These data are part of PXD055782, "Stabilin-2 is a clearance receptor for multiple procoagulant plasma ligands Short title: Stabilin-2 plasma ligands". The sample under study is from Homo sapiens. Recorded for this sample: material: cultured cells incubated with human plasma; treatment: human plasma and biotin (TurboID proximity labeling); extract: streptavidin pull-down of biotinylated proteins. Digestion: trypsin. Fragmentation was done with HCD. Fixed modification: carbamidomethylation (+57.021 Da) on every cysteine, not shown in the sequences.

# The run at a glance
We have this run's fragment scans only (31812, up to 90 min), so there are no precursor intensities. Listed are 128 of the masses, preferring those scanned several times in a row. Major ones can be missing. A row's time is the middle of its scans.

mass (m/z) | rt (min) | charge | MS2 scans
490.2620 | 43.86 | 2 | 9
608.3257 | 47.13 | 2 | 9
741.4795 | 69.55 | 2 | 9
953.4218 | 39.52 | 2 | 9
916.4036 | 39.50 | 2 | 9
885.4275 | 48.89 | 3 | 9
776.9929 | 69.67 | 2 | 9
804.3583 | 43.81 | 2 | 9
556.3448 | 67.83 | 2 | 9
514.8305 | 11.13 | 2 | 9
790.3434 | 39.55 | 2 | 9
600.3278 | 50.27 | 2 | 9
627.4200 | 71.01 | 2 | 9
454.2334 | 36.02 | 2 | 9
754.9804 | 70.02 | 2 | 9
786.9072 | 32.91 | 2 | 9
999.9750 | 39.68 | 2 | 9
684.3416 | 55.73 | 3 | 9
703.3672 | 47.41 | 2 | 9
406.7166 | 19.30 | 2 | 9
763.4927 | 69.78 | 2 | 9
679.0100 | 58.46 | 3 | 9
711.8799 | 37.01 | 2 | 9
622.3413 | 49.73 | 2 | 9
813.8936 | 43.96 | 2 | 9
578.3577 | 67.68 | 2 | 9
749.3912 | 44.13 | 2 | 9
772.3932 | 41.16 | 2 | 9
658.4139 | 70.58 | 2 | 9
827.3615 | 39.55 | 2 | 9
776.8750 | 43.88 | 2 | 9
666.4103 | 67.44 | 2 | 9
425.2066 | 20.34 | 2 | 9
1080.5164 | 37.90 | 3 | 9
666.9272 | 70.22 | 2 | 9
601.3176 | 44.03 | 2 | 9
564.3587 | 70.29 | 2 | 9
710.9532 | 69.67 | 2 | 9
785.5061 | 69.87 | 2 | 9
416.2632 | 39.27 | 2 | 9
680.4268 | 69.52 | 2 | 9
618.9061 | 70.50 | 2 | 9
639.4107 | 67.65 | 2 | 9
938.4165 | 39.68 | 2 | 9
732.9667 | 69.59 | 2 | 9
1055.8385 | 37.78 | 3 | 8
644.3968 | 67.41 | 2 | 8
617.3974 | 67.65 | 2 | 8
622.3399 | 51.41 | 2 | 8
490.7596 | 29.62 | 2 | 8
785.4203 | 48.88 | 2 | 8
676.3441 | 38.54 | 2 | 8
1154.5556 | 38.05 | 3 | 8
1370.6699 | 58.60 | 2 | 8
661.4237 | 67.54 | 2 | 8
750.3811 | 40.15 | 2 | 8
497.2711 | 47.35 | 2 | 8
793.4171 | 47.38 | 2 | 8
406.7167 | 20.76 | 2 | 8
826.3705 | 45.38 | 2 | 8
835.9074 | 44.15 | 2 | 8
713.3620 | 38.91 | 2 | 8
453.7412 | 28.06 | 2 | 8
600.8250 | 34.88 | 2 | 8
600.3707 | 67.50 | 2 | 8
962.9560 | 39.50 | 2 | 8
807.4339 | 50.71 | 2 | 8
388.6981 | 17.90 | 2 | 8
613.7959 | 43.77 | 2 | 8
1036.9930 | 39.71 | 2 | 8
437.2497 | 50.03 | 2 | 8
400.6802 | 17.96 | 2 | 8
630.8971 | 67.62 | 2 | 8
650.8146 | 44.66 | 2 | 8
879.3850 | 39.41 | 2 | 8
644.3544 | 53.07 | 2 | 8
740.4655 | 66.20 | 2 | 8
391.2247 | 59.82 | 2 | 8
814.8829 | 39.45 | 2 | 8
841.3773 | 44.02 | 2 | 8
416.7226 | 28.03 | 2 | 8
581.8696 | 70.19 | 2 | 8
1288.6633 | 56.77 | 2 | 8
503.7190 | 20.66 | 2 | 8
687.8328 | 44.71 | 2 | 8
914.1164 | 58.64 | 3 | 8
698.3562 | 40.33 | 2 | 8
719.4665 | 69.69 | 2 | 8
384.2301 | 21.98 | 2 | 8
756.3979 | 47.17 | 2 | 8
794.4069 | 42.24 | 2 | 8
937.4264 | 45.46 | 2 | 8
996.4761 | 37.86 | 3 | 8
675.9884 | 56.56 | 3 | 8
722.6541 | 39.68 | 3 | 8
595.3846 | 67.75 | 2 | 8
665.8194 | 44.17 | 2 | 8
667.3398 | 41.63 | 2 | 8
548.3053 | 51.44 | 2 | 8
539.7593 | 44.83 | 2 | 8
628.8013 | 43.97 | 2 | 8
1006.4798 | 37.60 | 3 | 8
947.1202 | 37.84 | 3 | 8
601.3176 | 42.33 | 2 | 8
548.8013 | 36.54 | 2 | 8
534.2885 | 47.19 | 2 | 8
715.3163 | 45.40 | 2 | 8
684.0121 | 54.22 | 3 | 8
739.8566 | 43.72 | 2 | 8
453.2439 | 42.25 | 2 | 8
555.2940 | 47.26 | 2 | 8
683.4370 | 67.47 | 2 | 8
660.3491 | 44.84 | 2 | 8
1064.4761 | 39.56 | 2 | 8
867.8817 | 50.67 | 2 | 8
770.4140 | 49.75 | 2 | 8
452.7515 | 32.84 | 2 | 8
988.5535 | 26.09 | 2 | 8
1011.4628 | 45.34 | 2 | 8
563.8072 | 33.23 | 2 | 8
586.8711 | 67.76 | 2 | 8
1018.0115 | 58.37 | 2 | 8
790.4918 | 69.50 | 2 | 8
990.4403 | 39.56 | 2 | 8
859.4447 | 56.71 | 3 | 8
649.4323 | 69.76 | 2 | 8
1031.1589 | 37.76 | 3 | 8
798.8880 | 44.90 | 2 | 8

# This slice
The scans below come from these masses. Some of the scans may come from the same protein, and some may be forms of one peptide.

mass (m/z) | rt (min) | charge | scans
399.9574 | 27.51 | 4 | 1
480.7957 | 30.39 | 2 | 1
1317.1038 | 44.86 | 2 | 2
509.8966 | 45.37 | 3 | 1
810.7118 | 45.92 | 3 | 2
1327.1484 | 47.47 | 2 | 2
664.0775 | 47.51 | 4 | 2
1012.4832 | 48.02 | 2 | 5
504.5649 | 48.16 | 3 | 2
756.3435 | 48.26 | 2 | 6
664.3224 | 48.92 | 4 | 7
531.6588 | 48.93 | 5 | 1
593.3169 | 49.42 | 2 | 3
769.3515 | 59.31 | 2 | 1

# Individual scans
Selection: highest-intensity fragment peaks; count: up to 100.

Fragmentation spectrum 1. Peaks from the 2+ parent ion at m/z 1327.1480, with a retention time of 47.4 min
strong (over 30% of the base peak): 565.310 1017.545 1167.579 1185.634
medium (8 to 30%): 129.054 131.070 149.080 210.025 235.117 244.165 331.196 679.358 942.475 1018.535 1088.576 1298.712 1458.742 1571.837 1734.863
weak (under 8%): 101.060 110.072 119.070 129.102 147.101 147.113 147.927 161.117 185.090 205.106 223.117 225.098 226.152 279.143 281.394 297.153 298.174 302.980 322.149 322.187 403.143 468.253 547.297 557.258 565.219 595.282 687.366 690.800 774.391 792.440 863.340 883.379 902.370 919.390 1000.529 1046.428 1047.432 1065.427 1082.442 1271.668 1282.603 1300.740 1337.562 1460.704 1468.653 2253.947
Assignments: y1 +K = 147.113 | y2 +P = 244.165 | y3 +S = 331.196 | y4 +H = 468.253 | y5 +P = 565.310 | y6 +N = 679.358 | y7 +I = 792.440 | y9 +PQ = 1017.545 | y10 +A = 1088.576 | y11 +P = 1185.634 | y12 +L = 1298.712 | y13 +C = 1458.742 | y14 +L = 1571.837 | b9 = 919.390 | b10 +Y = 1082.442 | b13 +LCL = 1468.653 | y1-18 = 129.102 | y5-18 = 547.297 | y9-17 = 1000.529 | b2-18 = 185.090 | b3-18 = 298.174 | b6-17 = 557.258 | b9-17 = 902.370 | b10-17 = 1065.427 | b12-18 = 1337.562 | int HS = 225.098 | int PH = 235.117 | int APQ = 297.153 | int PHS = 322.149 | Imm-H = 110.072
Proposed sequence: TTLSNGGCQYLCLPAPQINPHSPK
How sure: firm
Source protein: Low-density lipoprotein receptor (LDLR, P01130)

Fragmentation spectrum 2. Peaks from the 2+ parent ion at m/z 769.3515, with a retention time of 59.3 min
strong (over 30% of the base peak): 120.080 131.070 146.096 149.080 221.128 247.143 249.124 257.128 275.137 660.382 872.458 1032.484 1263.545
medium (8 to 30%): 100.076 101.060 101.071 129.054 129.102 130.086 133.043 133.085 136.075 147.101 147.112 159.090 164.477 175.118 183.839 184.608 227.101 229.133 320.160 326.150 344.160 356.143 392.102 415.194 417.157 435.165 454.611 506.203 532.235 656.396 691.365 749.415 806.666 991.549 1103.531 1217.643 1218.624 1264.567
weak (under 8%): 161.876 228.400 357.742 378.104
Assignments: y1 +R = 175.118 | y6 = 660.382 | y8 +PD = 872.458 | y9 +C = 1032.484 | y10 +A = 1103.531 | y11 +C = 1263.545 | b2 +[Delta:H(2)C(2)]-FT = 275.137 | b3 +C = 435.165 | b4 +A = 506.203 | b2-18 = 257.128 | b3-18 = 417.157 | a1 = 146.096 | a2 = 247.143 | int CAC = 392.102 | Imm-F = 120.080 | Imm-C(cam) = 133.043
Proposed sequence: [Delta:H(2)C(2)]-FTCACPDGMLLAR
How sure: good
Source protein: Low-density lipoprotein receptor (LDLR, P01130)

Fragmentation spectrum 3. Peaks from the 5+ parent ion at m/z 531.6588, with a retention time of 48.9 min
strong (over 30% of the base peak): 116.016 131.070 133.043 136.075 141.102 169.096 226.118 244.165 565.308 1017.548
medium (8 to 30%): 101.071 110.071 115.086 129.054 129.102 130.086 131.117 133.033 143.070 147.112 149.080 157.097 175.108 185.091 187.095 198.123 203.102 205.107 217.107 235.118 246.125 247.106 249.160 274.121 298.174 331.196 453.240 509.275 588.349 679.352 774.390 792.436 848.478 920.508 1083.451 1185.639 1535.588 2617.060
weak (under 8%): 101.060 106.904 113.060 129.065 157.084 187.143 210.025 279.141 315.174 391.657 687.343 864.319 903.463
Relative to scan 1, the neutral mass is about 0.98 Da heavier. Shared peaks include scan 1's y1, y2, y3, y5, y6, y7, y9 and y11.
Assignments: y1 +K = 147.112 | y2 +P = 244.165 | y3 +S = 331.196 | y5 +PH = 565.308 | y6 +N = 679.352 | y7 +I = 792.436 | y9 +PQ = 1017.548 | y9^2 = 509.275 | y11 +PA = 1185.639 | b2 +TT = 203.102 | b10 = 1083.451 | y1-18 = 129.102 | y1-17 = 130.086 | y3-18^2 = 157.097 | y4-17^2 = 226.118 | y8-17 = 903.463 | b2-18 = 185.091 | b3-18 = 298.174 | a2 = 175.108 | int PA-28 = 141.102 | int PA = 169.096 | int PH = 235.118 | int LC-28 = 246.125 | int LC = 274.121 | Imm-Q = 101.071 | Imm-H = 110.071 | Imm-C(cam) = 133.043 | Imm-Y = 136.075
Proposed sequence: TTLSN[Deamidated]GGCQYLCLPAPQINPHSPK
How sure: good
Source protein: Low-density lipoprotein receptor (LDLR, P01130)

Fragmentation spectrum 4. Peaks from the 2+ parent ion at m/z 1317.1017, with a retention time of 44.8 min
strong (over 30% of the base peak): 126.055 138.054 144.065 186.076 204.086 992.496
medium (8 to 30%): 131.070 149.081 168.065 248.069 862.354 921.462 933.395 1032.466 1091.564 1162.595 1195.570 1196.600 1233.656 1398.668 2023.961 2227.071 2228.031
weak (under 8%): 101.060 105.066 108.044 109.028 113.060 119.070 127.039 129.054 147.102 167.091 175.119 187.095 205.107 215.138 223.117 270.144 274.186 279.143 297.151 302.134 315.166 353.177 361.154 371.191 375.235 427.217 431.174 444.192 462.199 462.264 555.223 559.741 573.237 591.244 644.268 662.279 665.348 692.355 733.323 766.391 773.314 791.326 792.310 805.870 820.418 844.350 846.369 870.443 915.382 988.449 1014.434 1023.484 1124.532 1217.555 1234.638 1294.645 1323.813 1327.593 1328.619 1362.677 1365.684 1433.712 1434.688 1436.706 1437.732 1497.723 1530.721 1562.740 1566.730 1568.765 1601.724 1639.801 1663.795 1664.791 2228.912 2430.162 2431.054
Assignments: y1 +R = 175.119 | y2 +V = 274.186 | y3 +T = 375.235 | y4 +S = 462.264 | y6 +ET = 692.355 | y7 +Q = 820.418 | y8 +T = 921.462 | y9 +A = 992.496 | y10 +V = 1091.564 | y11 +A = 1162.595 | y12 +A = 1233.656 | y13 +E = 1362.677 | y14 +A = 1433.712 | y15 +E = 1562.740 | y16 +T = 1663.795 | b2 +SC = 248.069 | b3 +L = 361.154 | b4 +T = 462.199 | b5 +E = 591.244 | b6 +A = 662.279 | b7 +E = 791.326 | b8 +A = 862.354 | b9 +A = 933.395 | b10 +V = 1032.466 | b4-18 = 444.192 | b5-18 = 573.237 | b6-18 = 644.268 | b7-18 = 773.314 | b8-18 = 844.350 | b9-18 = 915.382 | HexNAc fragment oxonium = 138.054 | HexNAc fragment oxonium = 144.065 | HexNAc-2H2O oxonium = 168.065 | HexNAc-H2O oxonium = 186.076 | HexNAc oxonium = 204.086 | Y0 = 2023.961 | Y1 = 2227.071 | int LT = 215.138 | int TEA = 302.134 | int EAAV = 371.191 | int TEAE = 431.174 | y16 iso1 = 1664.791
Proposed sequence: SCLTEAEAAVATQETSTVR + O-linked sugar of composition HexNAc3 (+609.238 Da) (site open)
How sure: good
Source protein: Low-density lipoprotein receptor (LDLR, P01130)

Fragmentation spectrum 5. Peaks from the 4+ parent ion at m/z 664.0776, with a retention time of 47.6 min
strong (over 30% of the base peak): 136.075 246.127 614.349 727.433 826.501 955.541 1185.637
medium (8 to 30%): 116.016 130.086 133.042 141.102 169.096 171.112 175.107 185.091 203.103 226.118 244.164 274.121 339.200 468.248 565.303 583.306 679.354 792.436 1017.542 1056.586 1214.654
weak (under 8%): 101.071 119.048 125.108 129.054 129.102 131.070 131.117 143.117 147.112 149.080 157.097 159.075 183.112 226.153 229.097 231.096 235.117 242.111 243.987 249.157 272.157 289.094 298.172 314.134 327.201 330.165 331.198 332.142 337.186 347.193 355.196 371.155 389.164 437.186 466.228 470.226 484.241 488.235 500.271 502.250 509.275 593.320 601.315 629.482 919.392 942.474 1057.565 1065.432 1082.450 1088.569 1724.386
Same neutral mass as scan 1, at another charge and at about the same time. Recurring here: that scan's y3, y4, y5, y6, y7, y9, y10 and y11.
Assignments: y1 +K = 147.112 | y2 +P = 244.164 | y3 +S = 331.198 | y4 +H = 468.248 | y5 +P = 565.303 | y6 +N = 679.354 | y7 +I = 792.436 | y9 +PQ = 1017.542 | y9^2 = 509.275 | y10 +A = 1088.569 | y11 +P = 1185.637 | y11^2 = 593.320 | b2 +TT = 203.103 | b9 = 919.392 | b10 +Y = 1082.450 | y1-18 = 129.102 | y1-17 = 130.086 | y2-18 = 226.153 | y3-18^2 = 157.097 | y4-17^2 = 226.118 | y9-18^2 = 500.271 | b2-18 = 185.091 | b3-18 = 298.172 | b10-17 = 1065.432 | a2 = 175.107 | int PQI = 339.200 | int YLC = 437.186 | Imm-Q = 101.071 | Imm-C(cam) = 133.042 | Imm-Y = 136.075
Proposed sequence: TTLSNGGCQYLCLPAPQINPHSPK
How sure: firm
Source protein: Low-density lipoprotein receptor (LDLR, P01130)

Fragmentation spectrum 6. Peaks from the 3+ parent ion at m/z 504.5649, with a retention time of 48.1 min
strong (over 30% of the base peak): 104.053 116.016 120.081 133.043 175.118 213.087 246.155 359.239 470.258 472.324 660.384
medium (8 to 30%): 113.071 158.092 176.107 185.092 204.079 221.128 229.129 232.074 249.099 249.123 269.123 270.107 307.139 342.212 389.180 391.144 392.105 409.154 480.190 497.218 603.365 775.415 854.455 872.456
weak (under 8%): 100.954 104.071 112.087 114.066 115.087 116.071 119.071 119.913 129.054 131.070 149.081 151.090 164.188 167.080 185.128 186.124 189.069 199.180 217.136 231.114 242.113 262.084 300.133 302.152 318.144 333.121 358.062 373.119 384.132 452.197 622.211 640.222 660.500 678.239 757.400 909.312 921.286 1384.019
Relative to scan 2, this peptide measures about 26.02 Da lighter. Recurring here: that scan's y1, y6 and y8. Shifted by that mass: scan 2's b2 to 249.123, b3 to 409.154, b4 to 480.190.
Assignments: y1 +R = 175.118 | y2 +A = 246.155 | y3 +L = 359.239 | y4 +L = 472.324 | y5 +M = 603.365 | y6 +G = 660.384 | y7 +D = 775.415 | y8 +P = 872.456 | b2 +FT = 249.123 | b3 +C = 409.154 | b4 +A = 480.190 | b5 +C = 640.222 | b8 +PDG = 909.312 | y1-17 = 158.092 | y2-17 = 229.129 | y3-17 = 342.212 | y7-18 = 757.400 | y8-18 = 854.455 | b2-18 = 231.114 | b3-18 = 391.144 | b5-18 = 622.211 | a2 = 221.128 | a4 = 452.197 | int PD-28 = 185.092 | int LA = 185.128 | int GM = 189.069 | int CA-28 = 204.079 | int PD = 213.087 | int CA = 232.074 | int TC = 262.084 | int PDG = 270.107 | int GML = 302.152 | int TCA = 333.121 | int CPD = 373.119 | int CAC = 392.105 | Imm-M = 104.053 | Imm-R-17 = 112.087 | Imm-F = 120.081 | Imm-C(cam) = 133.043
Proposed sequence: FTCACPDGMLLAR
How sure: firm
Source protein: Low-density lipoprotein receptor (LDLR, P01130)

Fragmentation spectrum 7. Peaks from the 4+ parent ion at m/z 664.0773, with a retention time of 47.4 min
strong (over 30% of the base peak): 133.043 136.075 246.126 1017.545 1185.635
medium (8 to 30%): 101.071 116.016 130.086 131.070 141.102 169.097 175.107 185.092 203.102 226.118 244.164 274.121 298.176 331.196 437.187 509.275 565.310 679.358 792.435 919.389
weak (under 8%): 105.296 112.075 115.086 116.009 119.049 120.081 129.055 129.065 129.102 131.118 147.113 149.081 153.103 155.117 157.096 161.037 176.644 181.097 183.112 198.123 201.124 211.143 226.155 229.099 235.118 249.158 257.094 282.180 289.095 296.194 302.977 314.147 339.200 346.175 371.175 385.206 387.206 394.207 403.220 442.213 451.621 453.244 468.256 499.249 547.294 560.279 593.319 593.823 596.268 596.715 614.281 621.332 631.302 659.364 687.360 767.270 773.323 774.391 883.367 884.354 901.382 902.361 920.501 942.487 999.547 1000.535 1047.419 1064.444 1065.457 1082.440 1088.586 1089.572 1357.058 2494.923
Same precursor as scan 5 and at about the same time. Recurring here: scan 5's y5, y6, y7, y9, y9^2, y10, y11 and y11^2.
Assignments: y1 +K = 147.113 | y2 +P = 244.164 | y3 +S = 331.196 | y4 +H = 468.256 | y5 +P = 565.310 | y6 +N = 679.358 | y7 +I = 792.435 | y8 +Q = 920.501 | y9 +P = 1017.545 | y9^2 = 509.275 | y10 +A = 1088.586 | y11 +P = 1185.635 | y11^2 = 593.319 | b2 +TT = 203.102 | b4 +LS = 403.220 | b7 +NGG = 631.302 | b9 +CQ = 919.389 | b10 +Y = 1082.440 | y1-18 = 129.102 | y1-17 = 130.086 | y2-18 = 226.155 | y3-18^2 = 157.096 | y4-17^2 = 226.118 | y5-18 = 547.294 | y9-18 = 999.547 | b2-18 = 185.092 | b3-18 = 298.176 | b4-18 = 385.206 | b5-18 = 499.249 | b7-17 = 614.281 | b8-18 = 773.323 | b9-18 = 901.382 | b9-17 = 902.361 | b10-18 = 1064.444 | a2 = 175.107 | int PA-28 = 141.102 | int PA = 169.097 | int LS-18 = 183.112 | int LS = 201.124 | int LP = 211.143 | int PH = 235.118 | int LC-28 = 246.126 | int LC = 274.121 | int LPA = 282.180 | int CQ = 289.095 | int PQI = 339.200 | int CLP = 371.175 | int LCL = 387.206 | int PAPQ = 394.207 | int YLC = 437.187 | int CLPA = 442.213 | int PQIN = 453.244 | int PAPQIN = 621.332 | int PQINPH = 687.360 | Imm-Q = 101.071 | Imm-C(cam) = 133.043 | Imm-Y = 136.075 | y11^2 iso1 = 593.823
Proposed sequence: TTLSNGGCQYLCLPAPQINPHSPK
How sure: firm
Source protein: Low-density lipoprotein receptor (LDLR, P01130)

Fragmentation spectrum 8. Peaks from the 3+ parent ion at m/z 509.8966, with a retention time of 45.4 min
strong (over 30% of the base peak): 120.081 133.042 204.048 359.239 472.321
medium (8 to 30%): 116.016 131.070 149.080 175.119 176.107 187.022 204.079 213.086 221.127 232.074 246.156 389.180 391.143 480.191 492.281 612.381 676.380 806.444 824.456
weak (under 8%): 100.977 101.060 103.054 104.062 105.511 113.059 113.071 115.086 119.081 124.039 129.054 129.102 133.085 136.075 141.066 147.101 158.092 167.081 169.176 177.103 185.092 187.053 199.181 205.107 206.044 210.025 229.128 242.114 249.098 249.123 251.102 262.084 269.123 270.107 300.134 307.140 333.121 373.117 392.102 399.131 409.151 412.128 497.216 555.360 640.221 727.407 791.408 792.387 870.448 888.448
Compared with scan 6, the neutral mass is about 16.00 Da heavier. Recurring here: scan 6's b2, b3, b4, b5, y1, y2, y3 and y4. Shifted by that mass: scan 6's y6 to 676.380, y7 to 791.408.
Assignments: y1 +R = 175.119 | y2 +A = 246.156 | y3 +L = 359.239 | y4 +L = 472.321 | y6 +GM[Oxidation] = 676.380 | y7 +D = 791.408 | b2 +FT = 249.123 | b3 +C = 409.151 | b4 +A = 480.191 | b5 +C = 640.221 | y1-17 = 158.092 | y2-17 = 229.128 | y5-64 = 555.360 | y6-64 = 612.381 | y7-64 = 727.407 | y8-64 = 824.456 | y8-18 = 870.448 | b3-18 = 391.143 | a2 = 221.127 | int PDG = 270.107 | int TCA = 333.121 | int CPD = 373.117 | Imm-F = 120.081 | Imm-C(cam) = 133.042
Proposed sequence: FTCACPDGM[Oxidation]LLAR
How sure: firm
Source protein: Low-density lipoprotein receptor (LDLR, P01130)

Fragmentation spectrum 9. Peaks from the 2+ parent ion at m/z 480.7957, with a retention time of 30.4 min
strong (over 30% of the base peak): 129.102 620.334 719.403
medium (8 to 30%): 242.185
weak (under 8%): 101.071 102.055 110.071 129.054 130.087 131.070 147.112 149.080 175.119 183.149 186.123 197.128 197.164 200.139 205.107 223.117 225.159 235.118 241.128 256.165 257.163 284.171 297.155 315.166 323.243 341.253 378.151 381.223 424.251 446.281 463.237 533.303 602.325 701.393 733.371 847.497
Assignments: y1 +R = 175.119 | y5 = 533.303 | y6 +S = 620.334 | y7 +V = 719.403 | y8 +K = 847.497 | y8^2 = 424.251 | b2 +LK = 242.185 | b3 +V = 341.253 | y2-17 = 257.163 | y6-18 = 602.325 | y7-18 = 701.393 | b2-17 = 225.159 | b3-18 = 323.243
Proposed sequence: LKVSSTAVR
How sure: firm
Source protein: Low-density lipoprotein receptor (LDLR, P01130)

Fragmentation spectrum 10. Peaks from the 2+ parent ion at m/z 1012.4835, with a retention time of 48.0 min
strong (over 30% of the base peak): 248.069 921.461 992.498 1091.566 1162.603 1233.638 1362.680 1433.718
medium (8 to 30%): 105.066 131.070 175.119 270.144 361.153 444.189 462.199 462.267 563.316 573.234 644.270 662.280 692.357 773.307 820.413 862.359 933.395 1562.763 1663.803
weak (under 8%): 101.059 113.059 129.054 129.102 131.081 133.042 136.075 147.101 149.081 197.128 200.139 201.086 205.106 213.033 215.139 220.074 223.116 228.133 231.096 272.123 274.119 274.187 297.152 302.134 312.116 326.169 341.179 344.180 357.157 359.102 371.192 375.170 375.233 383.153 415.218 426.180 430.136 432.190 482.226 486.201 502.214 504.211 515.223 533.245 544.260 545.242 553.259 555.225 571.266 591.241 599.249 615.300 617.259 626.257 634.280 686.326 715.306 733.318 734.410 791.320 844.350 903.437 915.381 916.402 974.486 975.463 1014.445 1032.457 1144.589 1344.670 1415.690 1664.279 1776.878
Assignments: y1 +R = 175.119 | y2 +V = 274.187 | y3 +T = 375.233 | y4 +S = 462.267 | y5 +T = 563.316 | y6 +E = 692.357 | y7 +Q = 820.413 | y8 +T = 921.461 | y9 +A = 992.498 | y10 +V = 1091.566 | y11 +A = 1162.603 | y12 +A = 1233.638 | y13 +E = 1362.680 | y14 +A = 1433.718 | y15 +E = 1562.763 | y16 +T = 1663.803 | y17 +L = 1776.878 | b2 +SC = 248.069 | b3 +L = 361.153 | b4 +T = 462.199 | b5 +E = 591.241 | b6 +A = 662.280 | b7 +E = 791.320 | b8 +A = 862.359 | b9 +A = 933.395 | b10 +V = 1032.457 | y9-18 = 974.486 | y9-17 = 975.463 | y11-18 = 1144.589 | y13-18 = 1344.670 | b4-18 = 444.189 | b5-18 = 573.234 | b6-18 = 644.270 | b7-18 = 773.307 | b8-18 = 844.350 | b9-18 = 915.381 | b10-18 = 1014.445 | a2 = 220.074 | a6 = 634.280 | int LT-18 = 197.128 | int EA = 201.086 | int LT = 215.139 | int TE = 231.096 | int AEA = 272.123 | int CL = 274.119 | int TEA = 302.134 | int LTE-18 = 326.169 | int LTE = 344.180 | int CLT-18 = 357.157 | int EAAV = 371.192 | int CLT = 375.170 | int LTEA = 415.218 | int CLTE = 504.211 | Imm-C(cam) = 133.042
Proposed sequence: SCLTEAEAAVATQETSTVR
How sure: firm
Source protein: Low-density lipoprotein receptor (LDLR, P01130)

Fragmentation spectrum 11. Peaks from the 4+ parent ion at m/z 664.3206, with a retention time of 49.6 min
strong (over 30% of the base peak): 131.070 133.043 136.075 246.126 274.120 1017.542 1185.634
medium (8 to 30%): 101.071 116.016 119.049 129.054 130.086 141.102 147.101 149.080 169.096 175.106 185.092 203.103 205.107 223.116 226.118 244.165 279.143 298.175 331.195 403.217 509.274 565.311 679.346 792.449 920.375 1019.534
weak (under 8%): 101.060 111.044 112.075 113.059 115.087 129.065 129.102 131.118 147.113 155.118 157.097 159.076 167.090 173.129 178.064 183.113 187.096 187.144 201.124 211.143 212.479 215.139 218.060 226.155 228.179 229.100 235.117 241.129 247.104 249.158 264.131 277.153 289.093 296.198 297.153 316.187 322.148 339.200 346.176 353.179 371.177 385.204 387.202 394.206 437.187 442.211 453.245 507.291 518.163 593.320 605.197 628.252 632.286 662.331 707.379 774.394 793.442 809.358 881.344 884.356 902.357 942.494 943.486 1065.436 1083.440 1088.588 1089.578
The same neutral mass as scan 3, at another charge. The peaks in common include that scan's y1, y2, y3, y5, y6, y9, y9^2 and y11.
Assignments: y1 +K = 147.113 | y2 +P = 244.165 | y3 +S = 331.195 | y5 +PH = 565.311 | y6 +N = 679.346 | y9 +PQI = 1017.542 | y9^2 = 509.274 | y10 +A = 1088.588 | y11 +P = 1185.634 | y11^2 = 593.320 | b2 +TT = 203.103 | b3 +L = 316.187 | b4 +S = 403.217 | b7 +N[Deamidated]GG = 632.286 | b9 +CQ = 920.375 | b10 +Y = 1083.440 | y1-18 = 129.102 | y1-17 = 130.086 | y2-18 = 226.155 | y3-18^2 = 157.097 | y4-17^2 = 226.118 | y6-17 = 662.331 | b2-18 = 185.092 | b3-18 = 298.175 | b4-18 = 385.204 | b9-18 = 902.357 | b10-18 = 1065.436 | a2 = 175.106 | int PA-28 = 141.102 | int PA = 169.096 | int LS-28 = 173.129 | int LS-18 = 183.113 | int TL-28 = 187.144 | int LS = 201.124 | int LP = 211.143 | int TL = 215.139 | int GC = 218.060 | int PH = 235.117 | int LC-28 = 246.126 | int YL-28 = 249.158 | int LC = 274.120 | int YL = 277.153 | int CQ = 289.093 | int APQ = 297.153 | int PHS = 322.148 | int PQI = 339.200 | int CLP = 371.177 | int LCL = 387.202 | int PAPQ = 394.206 | int YLC = 437.187 | int CLPA = 442.211 | int PQIN = 453.245 | int PAPQI = 507.291 | Imm-Q = 101.071 | Imm-C(cam) = 133.043 | Imm-Y = 136.075
Proposed sequence: TTLSN[Deamidated]GGCQYLCLPAPQINPHSPK
How sure: good
Source protein: Low-density lipoprotein receptor (LDLR, P01130)

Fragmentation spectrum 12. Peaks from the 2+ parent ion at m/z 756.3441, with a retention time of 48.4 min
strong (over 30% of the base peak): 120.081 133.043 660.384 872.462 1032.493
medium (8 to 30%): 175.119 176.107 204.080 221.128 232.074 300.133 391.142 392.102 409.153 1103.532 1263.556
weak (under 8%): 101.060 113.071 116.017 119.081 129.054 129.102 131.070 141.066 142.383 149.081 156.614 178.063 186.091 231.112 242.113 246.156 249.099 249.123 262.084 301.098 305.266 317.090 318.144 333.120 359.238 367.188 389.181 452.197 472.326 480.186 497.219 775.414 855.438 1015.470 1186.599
The same neutral mass as scan 6, in a different charge state and at about the same time. Shared peaks include that scan's b4, y1, y2, y3, y4, y6, y7 and y8.
Assignments: y1 +R = 175.119 | y2 +A = 246.156 | y3 +L = 359.238 | y4 +L = 472.326 | y6 +GM = 660.384 | y7 +D = 775.414 | y8 +P = 872.462 | y9 +C = 1032.493 | y10 +A = 1103.532 | y11 +C = 1263.556 | b2 +FT = 249.123 | b3 +C = 409.153 | b4 +A = 480.186 | y8-17 = 855.438 | y9-17 = 1015.470 | b2-18 = 231.112 | b3-18 = 391.142 | a2 = 221.128 | a4 = 452.197 | int CA-28 = 204.080 | int CA = 232.074 | int TC = 262.084 | int TCA = 333.120 | int CAC = 392.102 | Imm-F = 120.081 | Imm-C(cam) = 133.043
Proposed sequence: FTCACPDGMLLAR
How sure: firm
Source protein: Low-density lipoprotein receptor (LDLR, P01130)

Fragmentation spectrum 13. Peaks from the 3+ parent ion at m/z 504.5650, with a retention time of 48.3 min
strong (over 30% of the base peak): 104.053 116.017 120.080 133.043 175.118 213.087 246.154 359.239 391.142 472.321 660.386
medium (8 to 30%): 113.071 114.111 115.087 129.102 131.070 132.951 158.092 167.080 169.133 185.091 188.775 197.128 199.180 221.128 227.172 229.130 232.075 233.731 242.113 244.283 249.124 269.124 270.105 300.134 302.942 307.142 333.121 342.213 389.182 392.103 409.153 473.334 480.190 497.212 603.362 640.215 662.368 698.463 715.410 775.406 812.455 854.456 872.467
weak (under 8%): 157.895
Same precursor as scan 6 and at about the same time. The peaks in common include scan 6's y1, y2, y3, y4, y5, y6, y7 and y8.
Assignments: y1 +R = 175.118 | y2 +A = 246.154 | y3 +L = 359.239 | y4 +L = 472.321 | y5 +M = 603.362 | y6 +G = 660.386 | y7 +D = 775.406 | y8 +P = 872.467 | b2 +FT = 249.124 | b3 +C = 409.153 | b4 +A = 480.190 | b5 +C = 640.215 | y1-17 = 158.092 | y2-17 = 229.130 | y3-17 = 342.213 | y8-18 = 854.456 | b3-18 = 391.142 | a2 = 221.128 | int PD-28 = 185.091 | int LL-28 = 199.180 | int PD = 213.087 | int LL = 227.172 | int CA = 232.075 | int PDG = 270.105 | int TCA = 333.121 | int CAC = 392.103 | Imm-M = 104.053 | Imm-F = 120.080 | Imm-C(cam) = 133.043
Proposed sequence: FTCACPDGMLLAR
How sure: firm
Source protein: Low-density lipoprotein receptor (LDLR, P01130)

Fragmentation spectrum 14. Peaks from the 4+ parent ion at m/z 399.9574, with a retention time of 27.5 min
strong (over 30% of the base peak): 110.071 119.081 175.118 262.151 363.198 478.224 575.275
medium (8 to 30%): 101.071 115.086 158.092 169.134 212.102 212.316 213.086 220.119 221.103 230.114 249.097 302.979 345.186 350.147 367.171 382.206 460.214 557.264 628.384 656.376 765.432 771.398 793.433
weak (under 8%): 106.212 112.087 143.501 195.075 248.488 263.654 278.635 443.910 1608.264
Assignments: y1 +R = 175.118 | y2 +S = 262.151 | y3 +T = 363.198 | y4 +D = 478.224 | y5 +P = 575.275 | y7 +PV = 771.398 | b2 +TQ = 230.114 | b3 +H = 367.171 | y1-17 = 158.092 | y3-18 = 345.186 | y4-18 = 460.214 | y5-18 = 557.264 | b2-18 = 212.102 | b2-17 = 213.086 | b3-17 = 350.147 | Imm-Q = 101.071 | Imm-H = 110.071 | Imm-R-17 = 112.087
Proposed sequence: TQHTTTRPVPDTSR
How sure: firm
Source protein: Low-density lipoprotein receptor (LDLR, P01130)

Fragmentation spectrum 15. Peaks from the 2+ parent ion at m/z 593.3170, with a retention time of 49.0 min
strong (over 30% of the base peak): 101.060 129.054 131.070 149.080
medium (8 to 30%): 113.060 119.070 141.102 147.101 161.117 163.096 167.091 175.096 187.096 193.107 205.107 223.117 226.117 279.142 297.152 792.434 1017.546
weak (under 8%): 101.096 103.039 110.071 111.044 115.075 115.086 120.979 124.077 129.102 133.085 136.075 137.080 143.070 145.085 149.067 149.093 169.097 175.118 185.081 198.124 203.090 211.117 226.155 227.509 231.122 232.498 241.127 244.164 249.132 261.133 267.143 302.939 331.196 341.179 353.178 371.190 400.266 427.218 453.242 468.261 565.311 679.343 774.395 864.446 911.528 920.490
Relative to scan 7, this peptide measures about 1467.66 Da lighter. Recurring here: scan 7's y2, y3, y4, y5, y6, y7, y8 and y9.
Assignments: y2 +PK = 244.164 | y3 +S = 331.196 | y4 +H = 468.261 | y5 +P = 565.311 | y6 +N = 679.343 | y7 +I = 792.434 | y8 +Q = 920.490 | y9 +P = 1017.546 | b2 +PA = 169.097 | y1-18 = 129.102 | y2-18 = 226.155 | a2 = 141.102 | Imm-H = 110.071
Proposed sequence: PAPQINPHSPK
How sure: good
Source protein: Low-density lipoprotein receptor (LDLR, P01130)

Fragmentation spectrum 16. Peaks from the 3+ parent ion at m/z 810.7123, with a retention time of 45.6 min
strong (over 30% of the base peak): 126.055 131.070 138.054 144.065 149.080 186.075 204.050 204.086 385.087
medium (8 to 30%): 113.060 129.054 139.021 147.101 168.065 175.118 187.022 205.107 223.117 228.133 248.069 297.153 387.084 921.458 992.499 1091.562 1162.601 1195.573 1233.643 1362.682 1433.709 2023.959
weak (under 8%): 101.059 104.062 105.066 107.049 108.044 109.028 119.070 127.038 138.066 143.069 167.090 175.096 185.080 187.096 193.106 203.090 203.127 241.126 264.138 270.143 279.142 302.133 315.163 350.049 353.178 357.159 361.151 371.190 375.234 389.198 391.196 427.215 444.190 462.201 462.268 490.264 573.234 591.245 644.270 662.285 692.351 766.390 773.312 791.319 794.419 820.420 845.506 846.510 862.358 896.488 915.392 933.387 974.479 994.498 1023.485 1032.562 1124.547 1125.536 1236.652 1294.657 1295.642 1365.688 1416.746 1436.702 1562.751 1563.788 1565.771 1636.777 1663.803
Assignments: y1 +R = 175.118 | y3 +TV = 375.234 | y4 +S = 462.268 | y6 +ET = 692.351 | y7 +Q = 820.420 | y8 +T = 921.458 | y9 +A = 992.499 | y10 +V = 1091.562 | y11 +A = 1162.601 | y12 +A = 1233.643 | y13 +E = 1362.682 | y14 +A = 1433.709 | y15 +E = 1562.751 | y16 +T = 1663.803 | b2 +SC = 248.069 | b3 +L = 361.151 | b4 +T = 462.201 | b5 +E = 591.245 | b6 +A = 662.285 | b7 +E = 791.319 | b8 +A = 862.358 | b9 +A = 933.387 | y9-18 = 974.479 | b4-18 = 444.190 | b5-18 = 573.234 | b6-18 = 644.270 | b7-18 = 773.312 | b9-18 = 915.392 | HexNAc fragment oxonium = 138.054 | HexNAc fragment oxonium = 144.065 | HexNAc-2H2O oxonium = 168.065 | HexNAc-H2O oxonium = 186.075 | HexNAc oxonium = 204.086 | Y0 = 2023.959 | int TEA = 302.133 | int EAAV = 371.190
Proposed sequence: SCLTEAEAAVATQETSTVR, carrying O-linked sugar of composition HexNAc2 (+406.159 Da) at an undetermined site
How sure: good
Source protein: Low-density lipoprotein receptor (LDLR, P01130)

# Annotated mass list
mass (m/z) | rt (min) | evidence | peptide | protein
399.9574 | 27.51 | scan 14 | TQHTTTRPVPDTSR | LDLR
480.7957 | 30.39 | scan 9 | LKVSSTAVR | LDLR
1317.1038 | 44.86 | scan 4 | SCLTEAEAAVATQETSTVR, carrying O-linked sugar of composition HexNAc3 (+609.238 Da) at an undetermined site | LDLR
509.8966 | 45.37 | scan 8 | FTCACPDGM[Oxidation]LLAR | LDLR
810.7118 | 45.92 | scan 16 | SCLTEAEAAVATQETSTVR, carrying O-linked sugar of composition HexNAc2 (+406.159 Da) at an undetermined site | LDLR
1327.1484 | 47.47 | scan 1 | TTLSNGGCQYLCLPAPQINPHSPK | LDLR
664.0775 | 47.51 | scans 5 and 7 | TTLSNGGCQYLCLPAPQINPHSPK | LDLR
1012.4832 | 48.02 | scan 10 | SCLTEAEAAVATQETSTVR | LDLR
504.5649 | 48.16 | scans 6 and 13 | FTCACPDGMLLAR | LDLR
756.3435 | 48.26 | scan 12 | FTCACPDGMLLAR | LDLR
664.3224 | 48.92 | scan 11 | TTLSN[Deamidated]GGCQYLCLPAPQINPHSPK | LDLR
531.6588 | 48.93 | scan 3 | TTLSN[Deamidated]GGCQYLCLPAPQINPHSPK | LDLR
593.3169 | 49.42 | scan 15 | PAPQINPHSPK | LDLR
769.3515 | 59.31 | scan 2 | [Delta:H(2)C(2)]-FTCACPDGMLLAR | LDLR

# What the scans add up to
- Scans 1, 2, 3, 4, 5, 6, 7, 8, 9, 10, 11, 12, 13, 14, 15 and 16: 6 peptides of Low-density lipoprotein receptor (LDLR, P01130). These scans cover residues 670-706 and 710-751 of its 860 residues.